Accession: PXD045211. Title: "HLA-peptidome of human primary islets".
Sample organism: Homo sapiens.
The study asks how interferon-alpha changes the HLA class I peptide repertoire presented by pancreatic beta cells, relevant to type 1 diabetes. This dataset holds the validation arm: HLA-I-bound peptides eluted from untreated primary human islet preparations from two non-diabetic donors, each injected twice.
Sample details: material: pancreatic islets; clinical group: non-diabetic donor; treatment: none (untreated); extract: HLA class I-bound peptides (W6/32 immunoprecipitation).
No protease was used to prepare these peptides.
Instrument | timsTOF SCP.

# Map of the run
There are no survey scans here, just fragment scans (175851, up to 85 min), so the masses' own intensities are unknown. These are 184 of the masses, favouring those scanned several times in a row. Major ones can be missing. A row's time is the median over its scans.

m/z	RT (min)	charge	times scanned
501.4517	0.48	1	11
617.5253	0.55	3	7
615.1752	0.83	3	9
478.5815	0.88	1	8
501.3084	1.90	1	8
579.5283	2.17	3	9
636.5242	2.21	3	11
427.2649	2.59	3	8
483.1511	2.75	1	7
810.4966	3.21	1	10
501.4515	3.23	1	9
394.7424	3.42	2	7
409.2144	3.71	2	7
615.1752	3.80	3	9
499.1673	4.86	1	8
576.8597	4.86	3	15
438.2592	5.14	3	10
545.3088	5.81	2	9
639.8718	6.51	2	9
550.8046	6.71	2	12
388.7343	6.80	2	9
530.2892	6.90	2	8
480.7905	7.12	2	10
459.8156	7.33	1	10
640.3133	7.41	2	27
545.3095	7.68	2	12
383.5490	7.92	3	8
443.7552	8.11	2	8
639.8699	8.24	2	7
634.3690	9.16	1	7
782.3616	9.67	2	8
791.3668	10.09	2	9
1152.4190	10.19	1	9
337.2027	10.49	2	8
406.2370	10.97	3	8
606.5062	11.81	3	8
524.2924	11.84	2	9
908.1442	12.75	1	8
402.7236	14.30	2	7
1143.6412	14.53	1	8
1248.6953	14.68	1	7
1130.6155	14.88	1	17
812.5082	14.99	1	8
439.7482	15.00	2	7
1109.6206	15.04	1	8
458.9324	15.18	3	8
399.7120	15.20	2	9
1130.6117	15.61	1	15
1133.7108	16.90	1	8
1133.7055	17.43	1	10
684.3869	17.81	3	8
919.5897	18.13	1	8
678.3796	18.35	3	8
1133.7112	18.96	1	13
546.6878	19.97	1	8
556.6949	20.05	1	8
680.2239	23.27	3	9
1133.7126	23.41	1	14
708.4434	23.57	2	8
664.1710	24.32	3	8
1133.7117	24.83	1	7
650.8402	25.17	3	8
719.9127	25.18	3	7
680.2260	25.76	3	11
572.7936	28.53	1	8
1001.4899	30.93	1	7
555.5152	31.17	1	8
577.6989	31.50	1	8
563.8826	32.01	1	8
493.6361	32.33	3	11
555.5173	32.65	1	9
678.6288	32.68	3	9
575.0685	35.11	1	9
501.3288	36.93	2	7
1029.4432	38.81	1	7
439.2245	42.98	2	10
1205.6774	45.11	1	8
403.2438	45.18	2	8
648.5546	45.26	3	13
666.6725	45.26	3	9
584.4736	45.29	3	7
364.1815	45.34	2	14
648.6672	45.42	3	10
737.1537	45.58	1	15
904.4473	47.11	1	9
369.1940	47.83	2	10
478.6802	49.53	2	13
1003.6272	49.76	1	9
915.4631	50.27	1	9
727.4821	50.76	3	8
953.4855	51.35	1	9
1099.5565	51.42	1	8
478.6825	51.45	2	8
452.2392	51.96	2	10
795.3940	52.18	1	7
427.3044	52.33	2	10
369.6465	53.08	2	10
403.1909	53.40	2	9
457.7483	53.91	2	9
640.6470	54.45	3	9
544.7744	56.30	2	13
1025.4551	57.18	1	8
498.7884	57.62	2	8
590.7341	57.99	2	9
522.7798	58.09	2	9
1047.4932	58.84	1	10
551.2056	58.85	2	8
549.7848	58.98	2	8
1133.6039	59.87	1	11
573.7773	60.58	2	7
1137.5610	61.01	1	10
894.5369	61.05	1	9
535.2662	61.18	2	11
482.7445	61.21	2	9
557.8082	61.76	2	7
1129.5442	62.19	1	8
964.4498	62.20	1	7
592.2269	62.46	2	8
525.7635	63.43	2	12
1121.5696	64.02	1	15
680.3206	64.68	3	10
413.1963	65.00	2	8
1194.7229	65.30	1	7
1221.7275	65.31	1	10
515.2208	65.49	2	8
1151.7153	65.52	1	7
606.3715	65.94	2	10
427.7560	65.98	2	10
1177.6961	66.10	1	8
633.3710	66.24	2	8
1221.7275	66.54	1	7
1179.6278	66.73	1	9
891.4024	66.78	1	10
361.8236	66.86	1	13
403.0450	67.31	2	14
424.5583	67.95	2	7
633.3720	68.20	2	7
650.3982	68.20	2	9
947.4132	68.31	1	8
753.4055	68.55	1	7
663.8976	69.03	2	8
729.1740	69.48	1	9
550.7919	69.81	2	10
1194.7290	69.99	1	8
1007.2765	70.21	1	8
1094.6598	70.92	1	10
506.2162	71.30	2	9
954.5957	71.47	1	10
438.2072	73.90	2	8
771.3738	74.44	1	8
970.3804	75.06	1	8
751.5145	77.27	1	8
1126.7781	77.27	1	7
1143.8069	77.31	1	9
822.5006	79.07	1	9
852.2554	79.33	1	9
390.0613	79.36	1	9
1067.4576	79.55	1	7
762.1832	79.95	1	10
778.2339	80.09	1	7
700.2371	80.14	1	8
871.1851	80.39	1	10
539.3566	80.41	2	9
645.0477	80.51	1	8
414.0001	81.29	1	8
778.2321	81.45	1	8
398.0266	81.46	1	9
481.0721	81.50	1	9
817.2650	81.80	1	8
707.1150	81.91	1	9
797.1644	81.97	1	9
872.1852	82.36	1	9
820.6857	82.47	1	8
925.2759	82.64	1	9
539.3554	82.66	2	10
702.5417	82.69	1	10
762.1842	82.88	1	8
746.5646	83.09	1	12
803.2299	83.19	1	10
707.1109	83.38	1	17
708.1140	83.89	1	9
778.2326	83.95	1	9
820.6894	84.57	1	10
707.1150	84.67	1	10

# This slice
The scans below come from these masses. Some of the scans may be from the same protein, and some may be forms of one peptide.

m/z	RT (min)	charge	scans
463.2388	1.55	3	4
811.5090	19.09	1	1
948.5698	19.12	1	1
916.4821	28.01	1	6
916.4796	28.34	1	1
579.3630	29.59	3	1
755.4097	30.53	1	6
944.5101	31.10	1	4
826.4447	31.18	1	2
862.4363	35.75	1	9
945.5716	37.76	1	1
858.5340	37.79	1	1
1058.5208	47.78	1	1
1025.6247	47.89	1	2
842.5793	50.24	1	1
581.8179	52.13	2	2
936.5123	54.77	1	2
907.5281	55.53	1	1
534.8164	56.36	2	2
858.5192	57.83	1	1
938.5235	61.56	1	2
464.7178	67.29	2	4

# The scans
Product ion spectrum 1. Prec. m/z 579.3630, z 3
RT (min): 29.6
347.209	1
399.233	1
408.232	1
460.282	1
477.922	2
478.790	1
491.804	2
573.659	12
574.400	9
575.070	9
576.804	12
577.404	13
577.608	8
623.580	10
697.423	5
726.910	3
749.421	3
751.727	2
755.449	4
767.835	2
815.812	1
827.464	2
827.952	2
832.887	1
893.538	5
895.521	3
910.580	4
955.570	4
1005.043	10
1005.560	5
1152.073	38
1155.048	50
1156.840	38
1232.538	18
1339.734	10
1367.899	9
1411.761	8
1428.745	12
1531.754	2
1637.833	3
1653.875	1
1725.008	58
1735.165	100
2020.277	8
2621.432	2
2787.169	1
Sequence: no peptide assigned

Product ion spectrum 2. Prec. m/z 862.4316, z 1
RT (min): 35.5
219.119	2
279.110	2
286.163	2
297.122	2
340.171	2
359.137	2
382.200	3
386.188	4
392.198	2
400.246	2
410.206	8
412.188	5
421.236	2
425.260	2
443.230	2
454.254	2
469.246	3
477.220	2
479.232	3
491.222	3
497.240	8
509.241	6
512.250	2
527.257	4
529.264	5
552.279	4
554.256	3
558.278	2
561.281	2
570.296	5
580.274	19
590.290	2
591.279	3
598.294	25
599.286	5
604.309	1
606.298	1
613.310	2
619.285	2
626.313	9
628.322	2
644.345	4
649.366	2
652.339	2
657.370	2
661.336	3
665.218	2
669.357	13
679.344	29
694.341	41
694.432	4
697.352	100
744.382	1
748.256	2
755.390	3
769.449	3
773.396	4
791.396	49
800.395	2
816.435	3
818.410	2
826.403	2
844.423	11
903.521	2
Sequence: APPGSSTVF
Confidence: 99%
Other possibilities: none in contention
Ion assignments:
392.198,b5-H2O+
410.206,b5+
469.246,a6+
479.232,b6-H2O+
497.240,b6+
529.264,int PGSSTV
570.296,a7+
580.274,b7-H2O+
598.294,b7+
669.357,a8+
679.344,b8-H2O+
694.341,y7+
697.352,b8+
773.396,y8-H2O+
791.396,y8+
844.423,precursor-H2O+

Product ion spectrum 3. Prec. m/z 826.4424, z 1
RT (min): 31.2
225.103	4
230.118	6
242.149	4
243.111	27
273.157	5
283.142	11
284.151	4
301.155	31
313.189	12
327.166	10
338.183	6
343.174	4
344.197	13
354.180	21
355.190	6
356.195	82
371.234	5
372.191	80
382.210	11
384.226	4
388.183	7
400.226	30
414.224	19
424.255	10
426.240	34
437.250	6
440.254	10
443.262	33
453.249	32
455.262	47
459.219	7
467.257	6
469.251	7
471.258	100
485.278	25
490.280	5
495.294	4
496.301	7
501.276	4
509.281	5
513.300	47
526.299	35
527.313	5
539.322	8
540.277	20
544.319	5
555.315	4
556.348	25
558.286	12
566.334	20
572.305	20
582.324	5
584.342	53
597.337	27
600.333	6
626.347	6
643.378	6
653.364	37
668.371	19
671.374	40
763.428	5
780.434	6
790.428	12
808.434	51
Sequence: ASAAAVLSH
Confidence: 99%
Other possibilities: none in contention
Ion assignments:
225.103,y2-H2O+
230.118,b3+
242.149,int AAV
243.111,y2+
273.157,a4+
283.142,b4-H2O+
301.155,b4+
313.189,int AAAV
338.183,y3-H2O+
344.197,a5+
354.180,b5-H2O+
355.190,b5-H2O+ iso1
356.195,y3+
371.234,int AVLS
372.191,b5+
437.250,y4-H2O+
443.262,a6+
453.249,b6-H2O+
455.262,y4+
471.258,b6+
526.299,y5+
556.348,a7+
566.334,b7-H2O+
584.342,b7+
597.337,y6+
643.378,a8+
653.364,b8-H2O+
668.371,y7+
671.374,b8+
808.434,precursor-H2O+

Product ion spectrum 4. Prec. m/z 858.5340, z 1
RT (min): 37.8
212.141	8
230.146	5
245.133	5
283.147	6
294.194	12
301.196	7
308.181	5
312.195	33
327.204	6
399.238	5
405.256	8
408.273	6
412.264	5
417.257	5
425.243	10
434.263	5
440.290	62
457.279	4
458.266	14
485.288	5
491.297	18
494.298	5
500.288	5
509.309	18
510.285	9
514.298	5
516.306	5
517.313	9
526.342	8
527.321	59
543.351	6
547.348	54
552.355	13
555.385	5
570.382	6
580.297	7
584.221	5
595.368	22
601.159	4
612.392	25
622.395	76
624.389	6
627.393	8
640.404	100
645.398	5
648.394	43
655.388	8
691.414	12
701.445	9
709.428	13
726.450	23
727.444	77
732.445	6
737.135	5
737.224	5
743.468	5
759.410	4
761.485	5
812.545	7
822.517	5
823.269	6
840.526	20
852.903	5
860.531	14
Sequence: PLTKSISL
Confidence: 99%
Other possibilities: none in contention
Ion assignments:
312.195,b3+
440.290,b4+
509.309,b5-H2O+
510.285,b5-NH3+
527.321,b5+
547.348,y5+
622.395,b6-H2O+
640.404,b6+
648.394,y6+
709.428,b7-H2O+
727.444,b7+
743.468,y7-H2O+
761.485,y7+
840.526,precursor-H2O+

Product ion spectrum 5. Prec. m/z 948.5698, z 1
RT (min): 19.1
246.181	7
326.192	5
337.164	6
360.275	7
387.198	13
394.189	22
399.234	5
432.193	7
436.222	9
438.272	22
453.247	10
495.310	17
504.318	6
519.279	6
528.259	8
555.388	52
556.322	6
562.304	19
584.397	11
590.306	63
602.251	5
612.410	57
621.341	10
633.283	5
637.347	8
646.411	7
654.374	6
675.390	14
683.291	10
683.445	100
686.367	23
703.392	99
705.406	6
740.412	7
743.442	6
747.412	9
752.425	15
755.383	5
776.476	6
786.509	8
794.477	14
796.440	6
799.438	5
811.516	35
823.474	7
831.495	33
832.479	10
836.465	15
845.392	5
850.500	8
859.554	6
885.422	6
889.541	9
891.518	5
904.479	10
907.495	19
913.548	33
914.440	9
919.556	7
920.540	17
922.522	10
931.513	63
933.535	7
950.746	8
Sequence: HQAGPVIKV
Confidence: 99%
Other possibilities: none in contention
Ion assignments:
246.181,y2+
337.164,b3+
394.189,b4+
555.388,y5+
562.304,a6+
590.306,b6+
612.410,y6+
675.390,a7+
683.445,y7+
686.367,b7-NH3+
703.392,b7+
794.477,y8-NH3+
811.516,y8+
831.495,b8+

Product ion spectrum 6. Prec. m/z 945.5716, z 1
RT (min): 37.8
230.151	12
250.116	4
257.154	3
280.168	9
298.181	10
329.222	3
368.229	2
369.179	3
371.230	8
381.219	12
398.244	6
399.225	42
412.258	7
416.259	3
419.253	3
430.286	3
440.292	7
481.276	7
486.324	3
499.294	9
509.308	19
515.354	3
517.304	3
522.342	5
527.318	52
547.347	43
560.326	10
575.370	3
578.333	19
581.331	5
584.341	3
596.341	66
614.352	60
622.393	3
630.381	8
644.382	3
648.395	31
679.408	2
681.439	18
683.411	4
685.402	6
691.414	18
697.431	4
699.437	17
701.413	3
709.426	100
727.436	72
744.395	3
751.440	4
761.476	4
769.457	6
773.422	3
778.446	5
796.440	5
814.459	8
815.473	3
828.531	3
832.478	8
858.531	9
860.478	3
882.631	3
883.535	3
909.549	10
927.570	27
Compared with scan 4, the neutral mass is about 87.04 Da heavier. The peaks in common include scan 4's y5+, y6+ and y7+. Moved by the same mass: scan 4's b3+ to 399.225 (b4+ here), b4+ to 527.318 (b5+ here), b5+ to 614.352 (b6+ here), b6+ to 727.436 (b7+ here).
Sequence: SPLTKSISL
Confidence: 99%
Other possibilities: none in contention
Ion assignments:
230.151,int TK
298.181,b3+
329.222,int KSI
371.230,a4+
381.219,b4-H2O+
399.225,b4+
419.253,y4+
440.292,int PLTK
509.308,b5-H2O+
527.318,b5+
547.347,y5+
596.341,b6-H2O+
614.352,b6+
630.381,y6-H2O+
648.395,y6+
699.437,a7+
709.426,b7-H2O+
727.436,b7+
761.476,y7+
814.459,b8+
815.473,b8+ iso1
858.531,y8+

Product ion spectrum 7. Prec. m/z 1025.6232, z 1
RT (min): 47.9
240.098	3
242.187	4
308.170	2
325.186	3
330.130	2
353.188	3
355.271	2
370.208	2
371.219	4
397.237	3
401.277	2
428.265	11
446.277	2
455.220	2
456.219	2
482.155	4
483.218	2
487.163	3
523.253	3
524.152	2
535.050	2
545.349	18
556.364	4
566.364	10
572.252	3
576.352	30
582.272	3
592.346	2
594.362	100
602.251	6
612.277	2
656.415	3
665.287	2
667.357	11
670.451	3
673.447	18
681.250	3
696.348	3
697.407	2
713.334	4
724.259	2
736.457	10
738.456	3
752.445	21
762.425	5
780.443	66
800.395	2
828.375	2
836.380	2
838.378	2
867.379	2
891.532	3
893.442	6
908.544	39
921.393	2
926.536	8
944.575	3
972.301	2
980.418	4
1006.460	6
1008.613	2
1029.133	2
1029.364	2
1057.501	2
Sequence: (pyro)-QQIKLWKV
Confidence: 99%
Other possibilities: none in contention
Ion assignments:
240.098,b2+
242.187,int IK
325.186,a3+
353.188,b3+
355.271,int IKL
428.265,int KLW
545.349,y4+
556.364,int KLWK
566.364,a5+
576.352,b5-H2O+
594.362,b5+
656.415,y5-NH3+
673.447,y5+
752.445,a6+
762.425,b6-H2O+
780.443,b6+
891.532,b7-NH3+
908.544,b7+
1008.613,precursor-NH3+

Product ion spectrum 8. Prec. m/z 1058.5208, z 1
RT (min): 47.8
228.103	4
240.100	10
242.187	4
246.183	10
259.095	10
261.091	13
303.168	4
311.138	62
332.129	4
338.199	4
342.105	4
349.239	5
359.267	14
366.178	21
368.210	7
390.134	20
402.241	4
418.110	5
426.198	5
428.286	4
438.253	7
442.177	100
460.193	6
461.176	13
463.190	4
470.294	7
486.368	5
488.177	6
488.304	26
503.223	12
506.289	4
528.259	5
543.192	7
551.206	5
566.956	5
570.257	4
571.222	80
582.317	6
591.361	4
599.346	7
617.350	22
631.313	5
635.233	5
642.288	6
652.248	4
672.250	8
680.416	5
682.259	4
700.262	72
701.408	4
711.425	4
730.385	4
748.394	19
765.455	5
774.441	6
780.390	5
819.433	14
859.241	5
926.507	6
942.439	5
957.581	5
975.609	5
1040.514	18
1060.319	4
Sequence: (pyro)-QQAMEELKV
Confidence: 99%
Other possibilities: none in contention
Ion assignments:
240.100,b2+
242.187,int LK
246.183,y2+
259.095,int EE
261.091,int ME
311.138,b3+
332.129,int AME
359.267,y3+
390.134,int MEE
442.177,b4+
460.193,int QAME
461.176,int AMEE
470.294,y4-H2O+
488.304,y4+
503.223,int MEEL
571.222,b5+
599.346,y5-H2O+
617.350,y5+
682.259,b6-H2O+
700.262,b6+
730.385,y6-H2O+
748.394,y6+
819.433,y7+
1040.514,precursor-H2O+

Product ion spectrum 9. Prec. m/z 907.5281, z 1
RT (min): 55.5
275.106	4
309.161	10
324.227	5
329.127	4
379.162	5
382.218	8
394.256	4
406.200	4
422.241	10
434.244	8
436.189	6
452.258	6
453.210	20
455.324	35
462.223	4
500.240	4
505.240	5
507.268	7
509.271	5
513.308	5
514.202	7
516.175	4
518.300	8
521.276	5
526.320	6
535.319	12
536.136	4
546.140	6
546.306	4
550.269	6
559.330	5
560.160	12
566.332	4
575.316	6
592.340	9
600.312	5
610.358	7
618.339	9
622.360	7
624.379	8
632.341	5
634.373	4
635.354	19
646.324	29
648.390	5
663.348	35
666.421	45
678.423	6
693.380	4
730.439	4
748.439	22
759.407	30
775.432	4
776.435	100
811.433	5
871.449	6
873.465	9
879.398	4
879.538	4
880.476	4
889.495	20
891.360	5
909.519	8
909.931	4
Sequence: GPSPNPLIL
Confidence: 90%
Other possibilities: THVDPILL (5%)
Ion assignments under the best match:
309.161,int PNP
324.227,int PLI
422.241,int PNPL
436.189,b5-NH3+
453.210,b5+
455.324,y4+
535.319,int PNPLI
550.269,b6+
635.354,a7+
646.324,b7-NH3+
663.348,b7+
666.421,y6+
748.439,a8+
759.407,b8-NH3+
776.435,b8+

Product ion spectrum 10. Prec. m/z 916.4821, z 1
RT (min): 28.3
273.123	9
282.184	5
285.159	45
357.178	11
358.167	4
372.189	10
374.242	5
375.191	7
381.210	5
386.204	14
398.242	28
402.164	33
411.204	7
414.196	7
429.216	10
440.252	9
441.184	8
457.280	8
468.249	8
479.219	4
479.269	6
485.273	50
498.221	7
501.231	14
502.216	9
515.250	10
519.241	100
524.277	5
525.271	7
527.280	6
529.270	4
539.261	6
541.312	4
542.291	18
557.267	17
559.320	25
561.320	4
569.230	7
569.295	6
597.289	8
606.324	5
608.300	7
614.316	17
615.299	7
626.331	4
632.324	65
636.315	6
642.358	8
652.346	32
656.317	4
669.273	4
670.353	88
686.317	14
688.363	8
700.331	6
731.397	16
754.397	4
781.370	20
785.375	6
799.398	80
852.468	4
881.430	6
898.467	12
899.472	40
Sequence: GQVISGQEV
Confidence: 99%
Other possibilities: none in contention
Ion assignments:
273.123,int SGQ
285.159,b3+
357.178,y3-H2O+
375.191,y3+
381.210,b4-NH3+
386.204,int ISGQ
398.242,b4+
402.164,int SGQE
414.196,y4-H2O+
457.280,a5+
468.249,b5-NH3+
485.273,b5+
501.231,y5-H2O+
502.216,y5-NH3+
519.241,y5+
524.277,b6-H2O+
525.271,b6-NH3+
542.291,b6+
614.316,y6-H2O+
615.299,y6-NH3+
632.324,y6+
642.358,a7+
652.346,b7-H2O+
670.353,b7+
731.397,y7+
799.398,b8+
898.467,precursor-H2O+

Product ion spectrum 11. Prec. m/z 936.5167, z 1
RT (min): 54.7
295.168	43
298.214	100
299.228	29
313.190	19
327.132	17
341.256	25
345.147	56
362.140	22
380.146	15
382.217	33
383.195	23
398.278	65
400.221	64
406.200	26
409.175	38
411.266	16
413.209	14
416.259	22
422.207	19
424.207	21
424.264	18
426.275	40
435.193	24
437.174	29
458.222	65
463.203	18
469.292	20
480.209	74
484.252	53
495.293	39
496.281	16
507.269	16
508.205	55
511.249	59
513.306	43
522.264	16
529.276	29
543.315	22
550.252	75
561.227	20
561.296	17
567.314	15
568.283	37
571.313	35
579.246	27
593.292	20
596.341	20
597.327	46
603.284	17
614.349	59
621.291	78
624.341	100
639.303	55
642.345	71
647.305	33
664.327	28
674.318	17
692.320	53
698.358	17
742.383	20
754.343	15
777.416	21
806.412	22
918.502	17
Sequence: ALLAGSEYL
Confidence: 99%
Other possibilities: none in contention
Ion assignments:
295.168,y2+
298.214,b3+
345.147,int AGSE
362.140,int SEY-H2O
380.146,int SEY
398.278,a5+
406.200,y3-H2O+
424.207,y3+
426.275,b5+
437.174,int GSEY
495.293,b6-H2O+
511.249,y4+
513.306,b6+
550.252,y5-H2O+
614.349,a7+
621.291,y6-H2O+
624.341,b7-H2O+
639.303,y6+
642.345,b7+
918.502,precursor-H2O+

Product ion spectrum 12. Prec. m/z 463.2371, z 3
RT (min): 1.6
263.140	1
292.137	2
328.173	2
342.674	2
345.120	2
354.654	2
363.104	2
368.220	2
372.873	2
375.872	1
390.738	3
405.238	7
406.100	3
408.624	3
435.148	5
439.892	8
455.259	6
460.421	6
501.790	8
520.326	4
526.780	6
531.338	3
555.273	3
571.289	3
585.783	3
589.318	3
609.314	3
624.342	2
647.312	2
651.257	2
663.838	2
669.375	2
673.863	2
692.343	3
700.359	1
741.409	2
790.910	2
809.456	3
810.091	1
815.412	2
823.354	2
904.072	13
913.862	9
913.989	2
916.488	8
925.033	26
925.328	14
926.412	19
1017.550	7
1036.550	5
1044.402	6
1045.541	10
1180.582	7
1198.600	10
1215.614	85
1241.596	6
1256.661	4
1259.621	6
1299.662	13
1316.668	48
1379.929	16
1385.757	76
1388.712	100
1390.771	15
Sequence: ATYQDKRYTNK
Confidence: 55%
Other possibilities: none in contention
Ion assignments:
263.140,y4++
405.238,y6++
526.780,y8++
555.273,b9-H2O++
809.456,y6+
1198.600,y9-NH3+
1215.614,y9+
1241.596,b10+
1316.668,y10+

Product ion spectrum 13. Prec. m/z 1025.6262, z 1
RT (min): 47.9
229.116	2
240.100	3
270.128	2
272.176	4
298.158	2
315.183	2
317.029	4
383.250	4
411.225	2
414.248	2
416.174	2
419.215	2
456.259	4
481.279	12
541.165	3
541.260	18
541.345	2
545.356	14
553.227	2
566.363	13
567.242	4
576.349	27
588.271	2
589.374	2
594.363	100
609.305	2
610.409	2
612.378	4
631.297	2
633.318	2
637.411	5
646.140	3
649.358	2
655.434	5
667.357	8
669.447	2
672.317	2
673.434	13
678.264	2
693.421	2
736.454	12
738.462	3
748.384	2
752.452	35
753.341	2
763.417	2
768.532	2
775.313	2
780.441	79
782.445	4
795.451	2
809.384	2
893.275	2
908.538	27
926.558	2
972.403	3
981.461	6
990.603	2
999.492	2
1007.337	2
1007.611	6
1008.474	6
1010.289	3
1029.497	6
Same precursor as scan 7 and at about the same time. The peaks in common include scan 7's b2+, b5+, b6+, b7+, y4+ and y5+.
Sequence: (pyro)-QQIKLWKV
Confidence: 99%
Other possibilities: none in contention
Ion assignments:
240.100,b2+
315.183,int WK
414.248,y3-H2O+
481.279,b4+
541.345,int IKLW
545.356,y4+
566.363,a5+
576.349,b5-H2O+
594.363,b5+
673.434,y5+
752.452,a6+
763.417,b6-NH3+
780.441,b6+
908.538,b7+
1007.611,precursor-H2O+

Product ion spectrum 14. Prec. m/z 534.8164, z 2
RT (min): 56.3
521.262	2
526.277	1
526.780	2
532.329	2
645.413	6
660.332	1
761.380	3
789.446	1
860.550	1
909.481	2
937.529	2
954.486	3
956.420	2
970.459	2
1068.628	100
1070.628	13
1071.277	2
Sequence: (pyro)-QPSKLMRLL
Confidence: 90%
Other possibilities: none in contention
Ion assignments:
532.329,y4+
645.413,y5+
860.550,y7+
937.529,b8+
1068.628,precursor+

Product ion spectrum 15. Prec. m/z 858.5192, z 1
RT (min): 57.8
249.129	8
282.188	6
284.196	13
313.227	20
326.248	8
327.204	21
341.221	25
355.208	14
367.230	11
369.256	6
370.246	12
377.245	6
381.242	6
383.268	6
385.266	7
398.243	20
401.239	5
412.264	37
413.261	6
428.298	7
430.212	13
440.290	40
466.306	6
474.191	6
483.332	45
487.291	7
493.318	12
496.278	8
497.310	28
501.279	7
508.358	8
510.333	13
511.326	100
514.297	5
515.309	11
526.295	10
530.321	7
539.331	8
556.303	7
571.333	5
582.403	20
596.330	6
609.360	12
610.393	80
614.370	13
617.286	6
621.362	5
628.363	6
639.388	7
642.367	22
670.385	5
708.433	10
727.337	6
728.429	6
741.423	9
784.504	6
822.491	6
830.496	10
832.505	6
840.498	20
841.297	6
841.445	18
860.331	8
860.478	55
Sequence: VLAGVAVMV
Confidence: 95%
Other possibilities: none in contention
Ion assignments:
249.129,y2+
284.196,b3+
313.227,a4+
327.204,int GVAV
341.221,b4+
440.290,b5+
483.332,a6+
493.318,b6-H2O+
511.326,b6+
582.403,a7+
610.393,b7+
741.423,b8+
840.498,precursor-H2O+

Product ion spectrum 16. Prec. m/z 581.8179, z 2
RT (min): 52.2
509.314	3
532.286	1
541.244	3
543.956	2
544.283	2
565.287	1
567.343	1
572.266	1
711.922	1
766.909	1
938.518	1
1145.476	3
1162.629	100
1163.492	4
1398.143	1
Sequence: (pyro)-QLMNAIFSKK
Confidence: 90%
Other possibilities: none in contention
Ion assignments:
509.314,y4+
541.244,b5+
938.518,y8+
1162.629,precursor+

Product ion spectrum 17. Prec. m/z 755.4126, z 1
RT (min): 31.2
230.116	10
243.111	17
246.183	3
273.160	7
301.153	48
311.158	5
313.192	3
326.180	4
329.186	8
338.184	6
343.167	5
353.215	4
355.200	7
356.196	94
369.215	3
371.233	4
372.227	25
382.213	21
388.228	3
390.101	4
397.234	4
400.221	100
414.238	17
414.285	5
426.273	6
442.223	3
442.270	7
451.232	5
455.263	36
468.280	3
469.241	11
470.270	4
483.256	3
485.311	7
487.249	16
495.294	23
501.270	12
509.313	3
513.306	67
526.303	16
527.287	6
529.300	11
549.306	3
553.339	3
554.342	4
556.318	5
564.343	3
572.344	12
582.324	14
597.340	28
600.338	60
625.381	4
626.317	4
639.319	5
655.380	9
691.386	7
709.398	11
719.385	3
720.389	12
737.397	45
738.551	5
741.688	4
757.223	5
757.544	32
Relative to scan 3, this peptide measures about 71.03 Da lighter. The peaks in common include scan 3's y2+, y3+, y4+, y5+ and y6+. Shifted by that mass: scan 3's b5+ to 301.153 (b4+ here), b6+ to 400.221 (b5+ here), b7+ to 513.306 (b6+ here), b8+ to 600.338 (b7+ here).
Sequence: SAAAVLSH
Confidence: 99%
Other possibilities: none in contention
Ion assignments:
230.116,b3+
243.111,y2+
273.160,a4+
301.153,b4+
313.192,int AAAV
338.184,y3-H2O+
356.196,y3+
371.233,int AVLS
372.227,a5+
382.213,b5-H2O+
400.221,b5+
455.263,y4+
485.311,a6+
495.294,b6-H2O+
513.306,b6+
526.303,y5+
572.344,a7+
582.324,b7-H2O+
597.340,y6+
600.338,b7+
737.397,precursor-H2O+

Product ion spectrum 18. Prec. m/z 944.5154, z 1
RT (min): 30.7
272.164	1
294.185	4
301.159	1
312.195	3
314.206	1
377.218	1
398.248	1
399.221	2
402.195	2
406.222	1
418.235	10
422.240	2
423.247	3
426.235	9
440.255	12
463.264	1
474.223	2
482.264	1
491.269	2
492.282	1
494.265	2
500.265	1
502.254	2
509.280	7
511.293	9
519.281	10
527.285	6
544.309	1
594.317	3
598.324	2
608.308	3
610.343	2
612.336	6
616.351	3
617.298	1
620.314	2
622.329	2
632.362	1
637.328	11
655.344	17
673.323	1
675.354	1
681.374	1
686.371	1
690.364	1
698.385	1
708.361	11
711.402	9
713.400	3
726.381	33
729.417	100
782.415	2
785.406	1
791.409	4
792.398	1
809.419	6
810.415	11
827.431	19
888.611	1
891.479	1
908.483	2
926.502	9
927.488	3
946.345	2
Sequence: SQPLTQATV
Confidence: 99%
Other possibilities: none in contention
Ion assignments:
272.164,y3-H2O+
294.185,int PLT-H2O
312.195,int PLT
398.248,a4+
402.195,int TQAT
418.235,y4+
426.235,b4+
440.255,int QPLT
502.254,y5-NH3+
509.280,b5-H2O+
511.293,int PLTQA
519.281,y5+
527.285,b5+
612.336,int PLTQAT
632.362,y6+
637.328,b6-H2O+
655.344,b6+
698.385,a7+
711.402,y7-H2O+
726.381,b7+
729.417,y7+
809.419,b8-H2O+
827.431,b8+
926.502,precursor-H2O+
927.488,precursor-NH3+

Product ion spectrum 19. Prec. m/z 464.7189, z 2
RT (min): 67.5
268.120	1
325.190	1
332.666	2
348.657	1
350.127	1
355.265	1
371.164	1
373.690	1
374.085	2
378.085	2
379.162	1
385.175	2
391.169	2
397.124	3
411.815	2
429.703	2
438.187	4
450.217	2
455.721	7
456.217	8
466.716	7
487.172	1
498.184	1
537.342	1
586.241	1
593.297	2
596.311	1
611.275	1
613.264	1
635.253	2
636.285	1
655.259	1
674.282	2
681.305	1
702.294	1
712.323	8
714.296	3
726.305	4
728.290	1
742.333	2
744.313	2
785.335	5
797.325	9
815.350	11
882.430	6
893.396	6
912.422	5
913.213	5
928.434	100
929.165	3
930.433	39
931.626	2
Sequence: no reliable match

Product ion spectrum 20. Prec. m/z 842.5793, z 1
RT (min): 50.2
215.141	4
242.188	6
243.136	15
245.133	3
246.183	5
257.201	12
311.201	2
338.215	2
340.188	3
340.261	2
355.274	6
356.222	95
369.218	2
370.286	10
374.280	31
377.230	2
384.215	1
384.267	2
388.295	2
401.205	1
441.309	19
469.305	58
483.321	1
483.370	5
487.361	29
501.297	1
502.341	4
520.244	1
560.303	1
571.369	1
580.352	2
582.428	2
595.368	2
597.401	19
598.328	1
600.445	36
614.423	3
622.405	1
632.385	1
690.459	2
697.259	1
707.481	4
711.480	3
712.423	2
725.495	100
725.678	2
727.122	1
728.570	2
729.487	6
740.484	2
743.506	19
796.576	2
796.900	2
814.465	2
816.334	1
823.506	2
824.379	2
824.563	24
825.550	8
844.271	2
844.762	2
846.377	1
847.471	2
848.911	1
Sequence: IEILKKV
Confidence: 85%
Other possibilities: none in contention
Ion assignments:
215.141,a2+
242.188,int LK
243.136,b2+
246.183,y2+
257.201,int KK
355.274,int ILK
356.222,b3+
370.286,int LKK
374.280,y3+
441.309,a4+
469.305,b4+
483.370,int ILKK
487.361,y4+
597.401,b5+
600.445,y5+
707.481,b6-H2O+
711.480,y6-H2O+
725.495,b6+
729.487,y6+
824.563,precursor-H2O+
825.550,precursor-NH3+

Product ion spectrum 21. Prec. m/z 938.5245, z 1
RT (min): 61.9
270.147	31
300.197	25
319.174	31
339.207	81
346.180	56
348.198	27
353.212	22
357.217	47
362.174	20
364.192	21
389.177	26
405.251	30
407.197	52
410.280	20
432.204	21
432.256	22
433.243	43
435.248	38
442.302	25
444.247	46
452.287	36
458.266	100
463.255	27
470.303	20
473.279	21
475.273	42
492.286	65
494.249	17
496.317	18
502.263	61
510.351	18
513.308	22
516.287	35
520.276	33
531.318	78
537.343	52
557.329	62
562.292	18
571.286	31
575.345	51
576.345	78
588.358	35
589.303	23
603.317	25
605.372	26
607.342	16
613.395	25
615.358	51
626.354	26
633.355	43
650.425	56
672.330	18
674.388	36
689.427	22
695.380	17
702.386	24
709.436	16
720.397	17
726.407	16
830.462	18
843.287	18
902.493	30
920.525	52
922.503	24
Sequence: YSIVGLSSL
Confidence: 95%
Other possibilities: none in contention
Ion assignments:
300.197,int SIV
357.217,int SIVG
364.192,b3+
458.266,y5-H2O+
463.255,b4+
492.286,a5+
502.263,b5-H2O+
520.276,b5+
557.329,y6-H2O+
575.345,y6+
605.372,a6+
615.358,b6-H2O+
633.355,b6+
702.386,b7-H2O+
720.397,b7+
920.525,precursor-H2O+

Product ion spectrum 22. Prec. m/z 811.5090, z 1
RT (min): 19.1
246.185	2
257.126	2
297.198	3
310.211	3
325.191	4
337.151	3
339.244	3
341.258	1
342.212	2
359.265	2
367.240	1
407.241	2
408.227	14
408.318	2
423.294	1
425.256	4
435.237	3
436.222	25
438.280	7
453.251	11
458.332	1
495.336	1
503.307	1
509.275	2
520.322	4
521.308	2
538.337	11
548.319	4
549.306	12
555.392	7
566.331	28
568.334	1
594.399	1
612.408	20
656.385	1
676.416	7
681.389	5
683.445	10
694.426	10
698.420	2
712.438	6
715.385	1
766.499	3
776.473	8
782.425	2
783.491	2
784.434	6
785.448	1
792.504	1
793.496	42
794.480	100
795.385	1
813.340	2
Against scan 5, this peptide measures about 137.06 Da lighter. Recurring here: scan 5's y2+, y5+, y6+ and y7+. Moved by the same mass: that scan's b4+ to 257.126 (b3+ here), b6+ to 453.251 (b5+ here), b7+ to 566.331 (b6+ here), b8+ to 694.426 (b7+ here).
Sequence: QAGPVIKV
Confidence: 99%
Other possibilities: none in contention
Ion assignments:
246.185,y2+
257.126,b3+
310.211,int PVI
325.191,int AGPV
337.151,b4-NH3+
341.258,y3-H2O+
359.265,y3+
367.240,int GPVI
425.256,a5+
435.237,b5-H2O+
436.222,b5-NH3+
453.251,b5+
458.332,y4+
538.337,a6+
548.319,b6-H2O+
549.306,b6-NH3+
555.392,y5+
566.331,b6+
612.408,y6+
676.416,b7-H2O+
683.445,y7+
694.426,b7+
793.496,precursor-H2O+
794.480,precursor-NH3+

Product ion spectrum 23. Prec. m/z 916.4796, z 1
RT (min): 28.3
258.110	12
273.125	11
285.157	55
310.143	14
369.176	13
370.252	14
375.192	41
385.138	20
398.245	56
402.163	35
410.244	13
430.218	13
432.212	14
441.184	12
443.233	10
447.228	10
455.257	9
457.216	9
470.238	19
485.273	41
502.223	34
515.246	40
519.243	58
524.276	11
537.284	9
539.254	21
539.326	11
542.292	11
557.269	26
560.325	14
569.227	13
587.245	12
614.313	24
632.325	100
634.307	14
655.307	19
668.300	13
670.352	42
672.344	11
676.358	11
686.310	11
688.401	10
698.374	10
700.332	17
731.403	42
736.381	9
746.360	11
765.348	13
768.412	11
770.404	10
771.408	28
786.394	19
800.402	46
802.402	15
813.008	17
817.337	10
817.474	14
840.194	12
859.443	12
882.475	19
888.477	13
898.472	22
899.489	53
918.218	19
The same precursor as scan 10 and at about the same time. Recurring here: that scan's b4+, b5+, b6+, b7+, y3+, y5+, y6+ and y7+.
Sequence: GQVISGQEV
Confidence: 99%
Other possibilities: none in contention
Ion assignments:
258.110,int QE
273.125,int SGQ
285.157,b3+
370.252,a4+
375.192,y3+
398.245,b4+
402.163,int SGQE
432.212,y4+
485.273,b5+
502.223,y5-NH3+
519.243,y5+
524.276,b6-H2O+
542.292,b6+
614.313,y6-H2O+
632.325,y6+
670.352,b7+
731.403,y7+
859.443,y8+
898.472,precursor-H2O+

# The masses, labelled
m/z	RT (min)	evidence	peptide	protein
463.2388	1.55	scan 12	ATYQDKRYTNK (uncertain)	EIF3D, if the peptide is right
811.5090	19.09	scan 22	QAGPVIKV	RBM7
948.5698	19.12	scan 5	HQAGPVIKV	RBM7
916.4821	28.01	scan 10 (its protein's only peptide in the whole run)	GQVISGQEV	PPIG (rests on one peptide)
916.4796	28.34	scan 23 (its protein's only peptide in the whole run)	GQVISGQEV	PPIG (rests on one peptide)
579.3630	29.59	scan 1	unlabelled	-
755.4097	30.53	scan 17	SAAAVLSH	RPN2
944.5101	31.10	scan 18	SQPLTQATV	RPN2
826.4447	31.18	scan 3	ASAAAVLSH	RPN2
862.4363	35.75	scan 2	APPGSSTVF	RPN2
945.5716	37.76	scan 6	SPLTKSISL	AKAP13
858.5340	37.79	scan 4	PLTKSISL	AKAP13
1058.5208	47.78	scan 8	(pyro)-QQAMEELKV	CLIP1
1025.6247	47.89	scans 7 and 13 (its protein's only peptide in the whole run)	(pyro)-QQIKLWKV	SLBP (rests on one peptide)
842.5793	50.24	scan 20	IEILKKV	-
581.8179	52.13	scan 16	(pyro)-QLMNAIFSKK	RPN2
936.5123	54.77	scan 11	ALLAGSEYL	EIF3D
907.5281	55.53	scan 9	GPSPNPLIL	MED24
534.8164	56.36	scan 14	(pyro)-QPSKLMRLL	MED24
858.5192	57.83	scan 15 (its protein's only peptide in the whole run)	VLAGVAVMV	ABCC1 (rests on one peptide)
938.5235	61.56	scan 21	YSIVGLSSL	RPN2
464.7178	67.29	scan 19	unlabelled	-

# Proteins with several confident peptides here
- Scans 2, 3, 16, 17, 18 and 21: 6 peptides of Dolichyl-diphosphooligosaccharide--protein glycosyltransferase subunit 2 (RPN2, P04844). These scans cover residues 2-10, 53-61, 235-244, 256-264 and 297-305 of its 631 residues.
- Scans 4 and 6: 2 peptides of A-kinase anchor protein 13 (AKAP13, Q12802). These scans cover residues 1683-1691 of its 2813 residues.
- Scans 5 and 22: 2 peptides of RNA-binding protein 7 (RBM7, Q9Y580). These scans cover residues 31-39 of its 266 residues.
- Scans 9 and 14: 2 peptides of Mediator of RNA polymerase II transcription subunit 24 (MED24, O75448). These scans cover residues 53-61 and 853-861 of its 989 residues.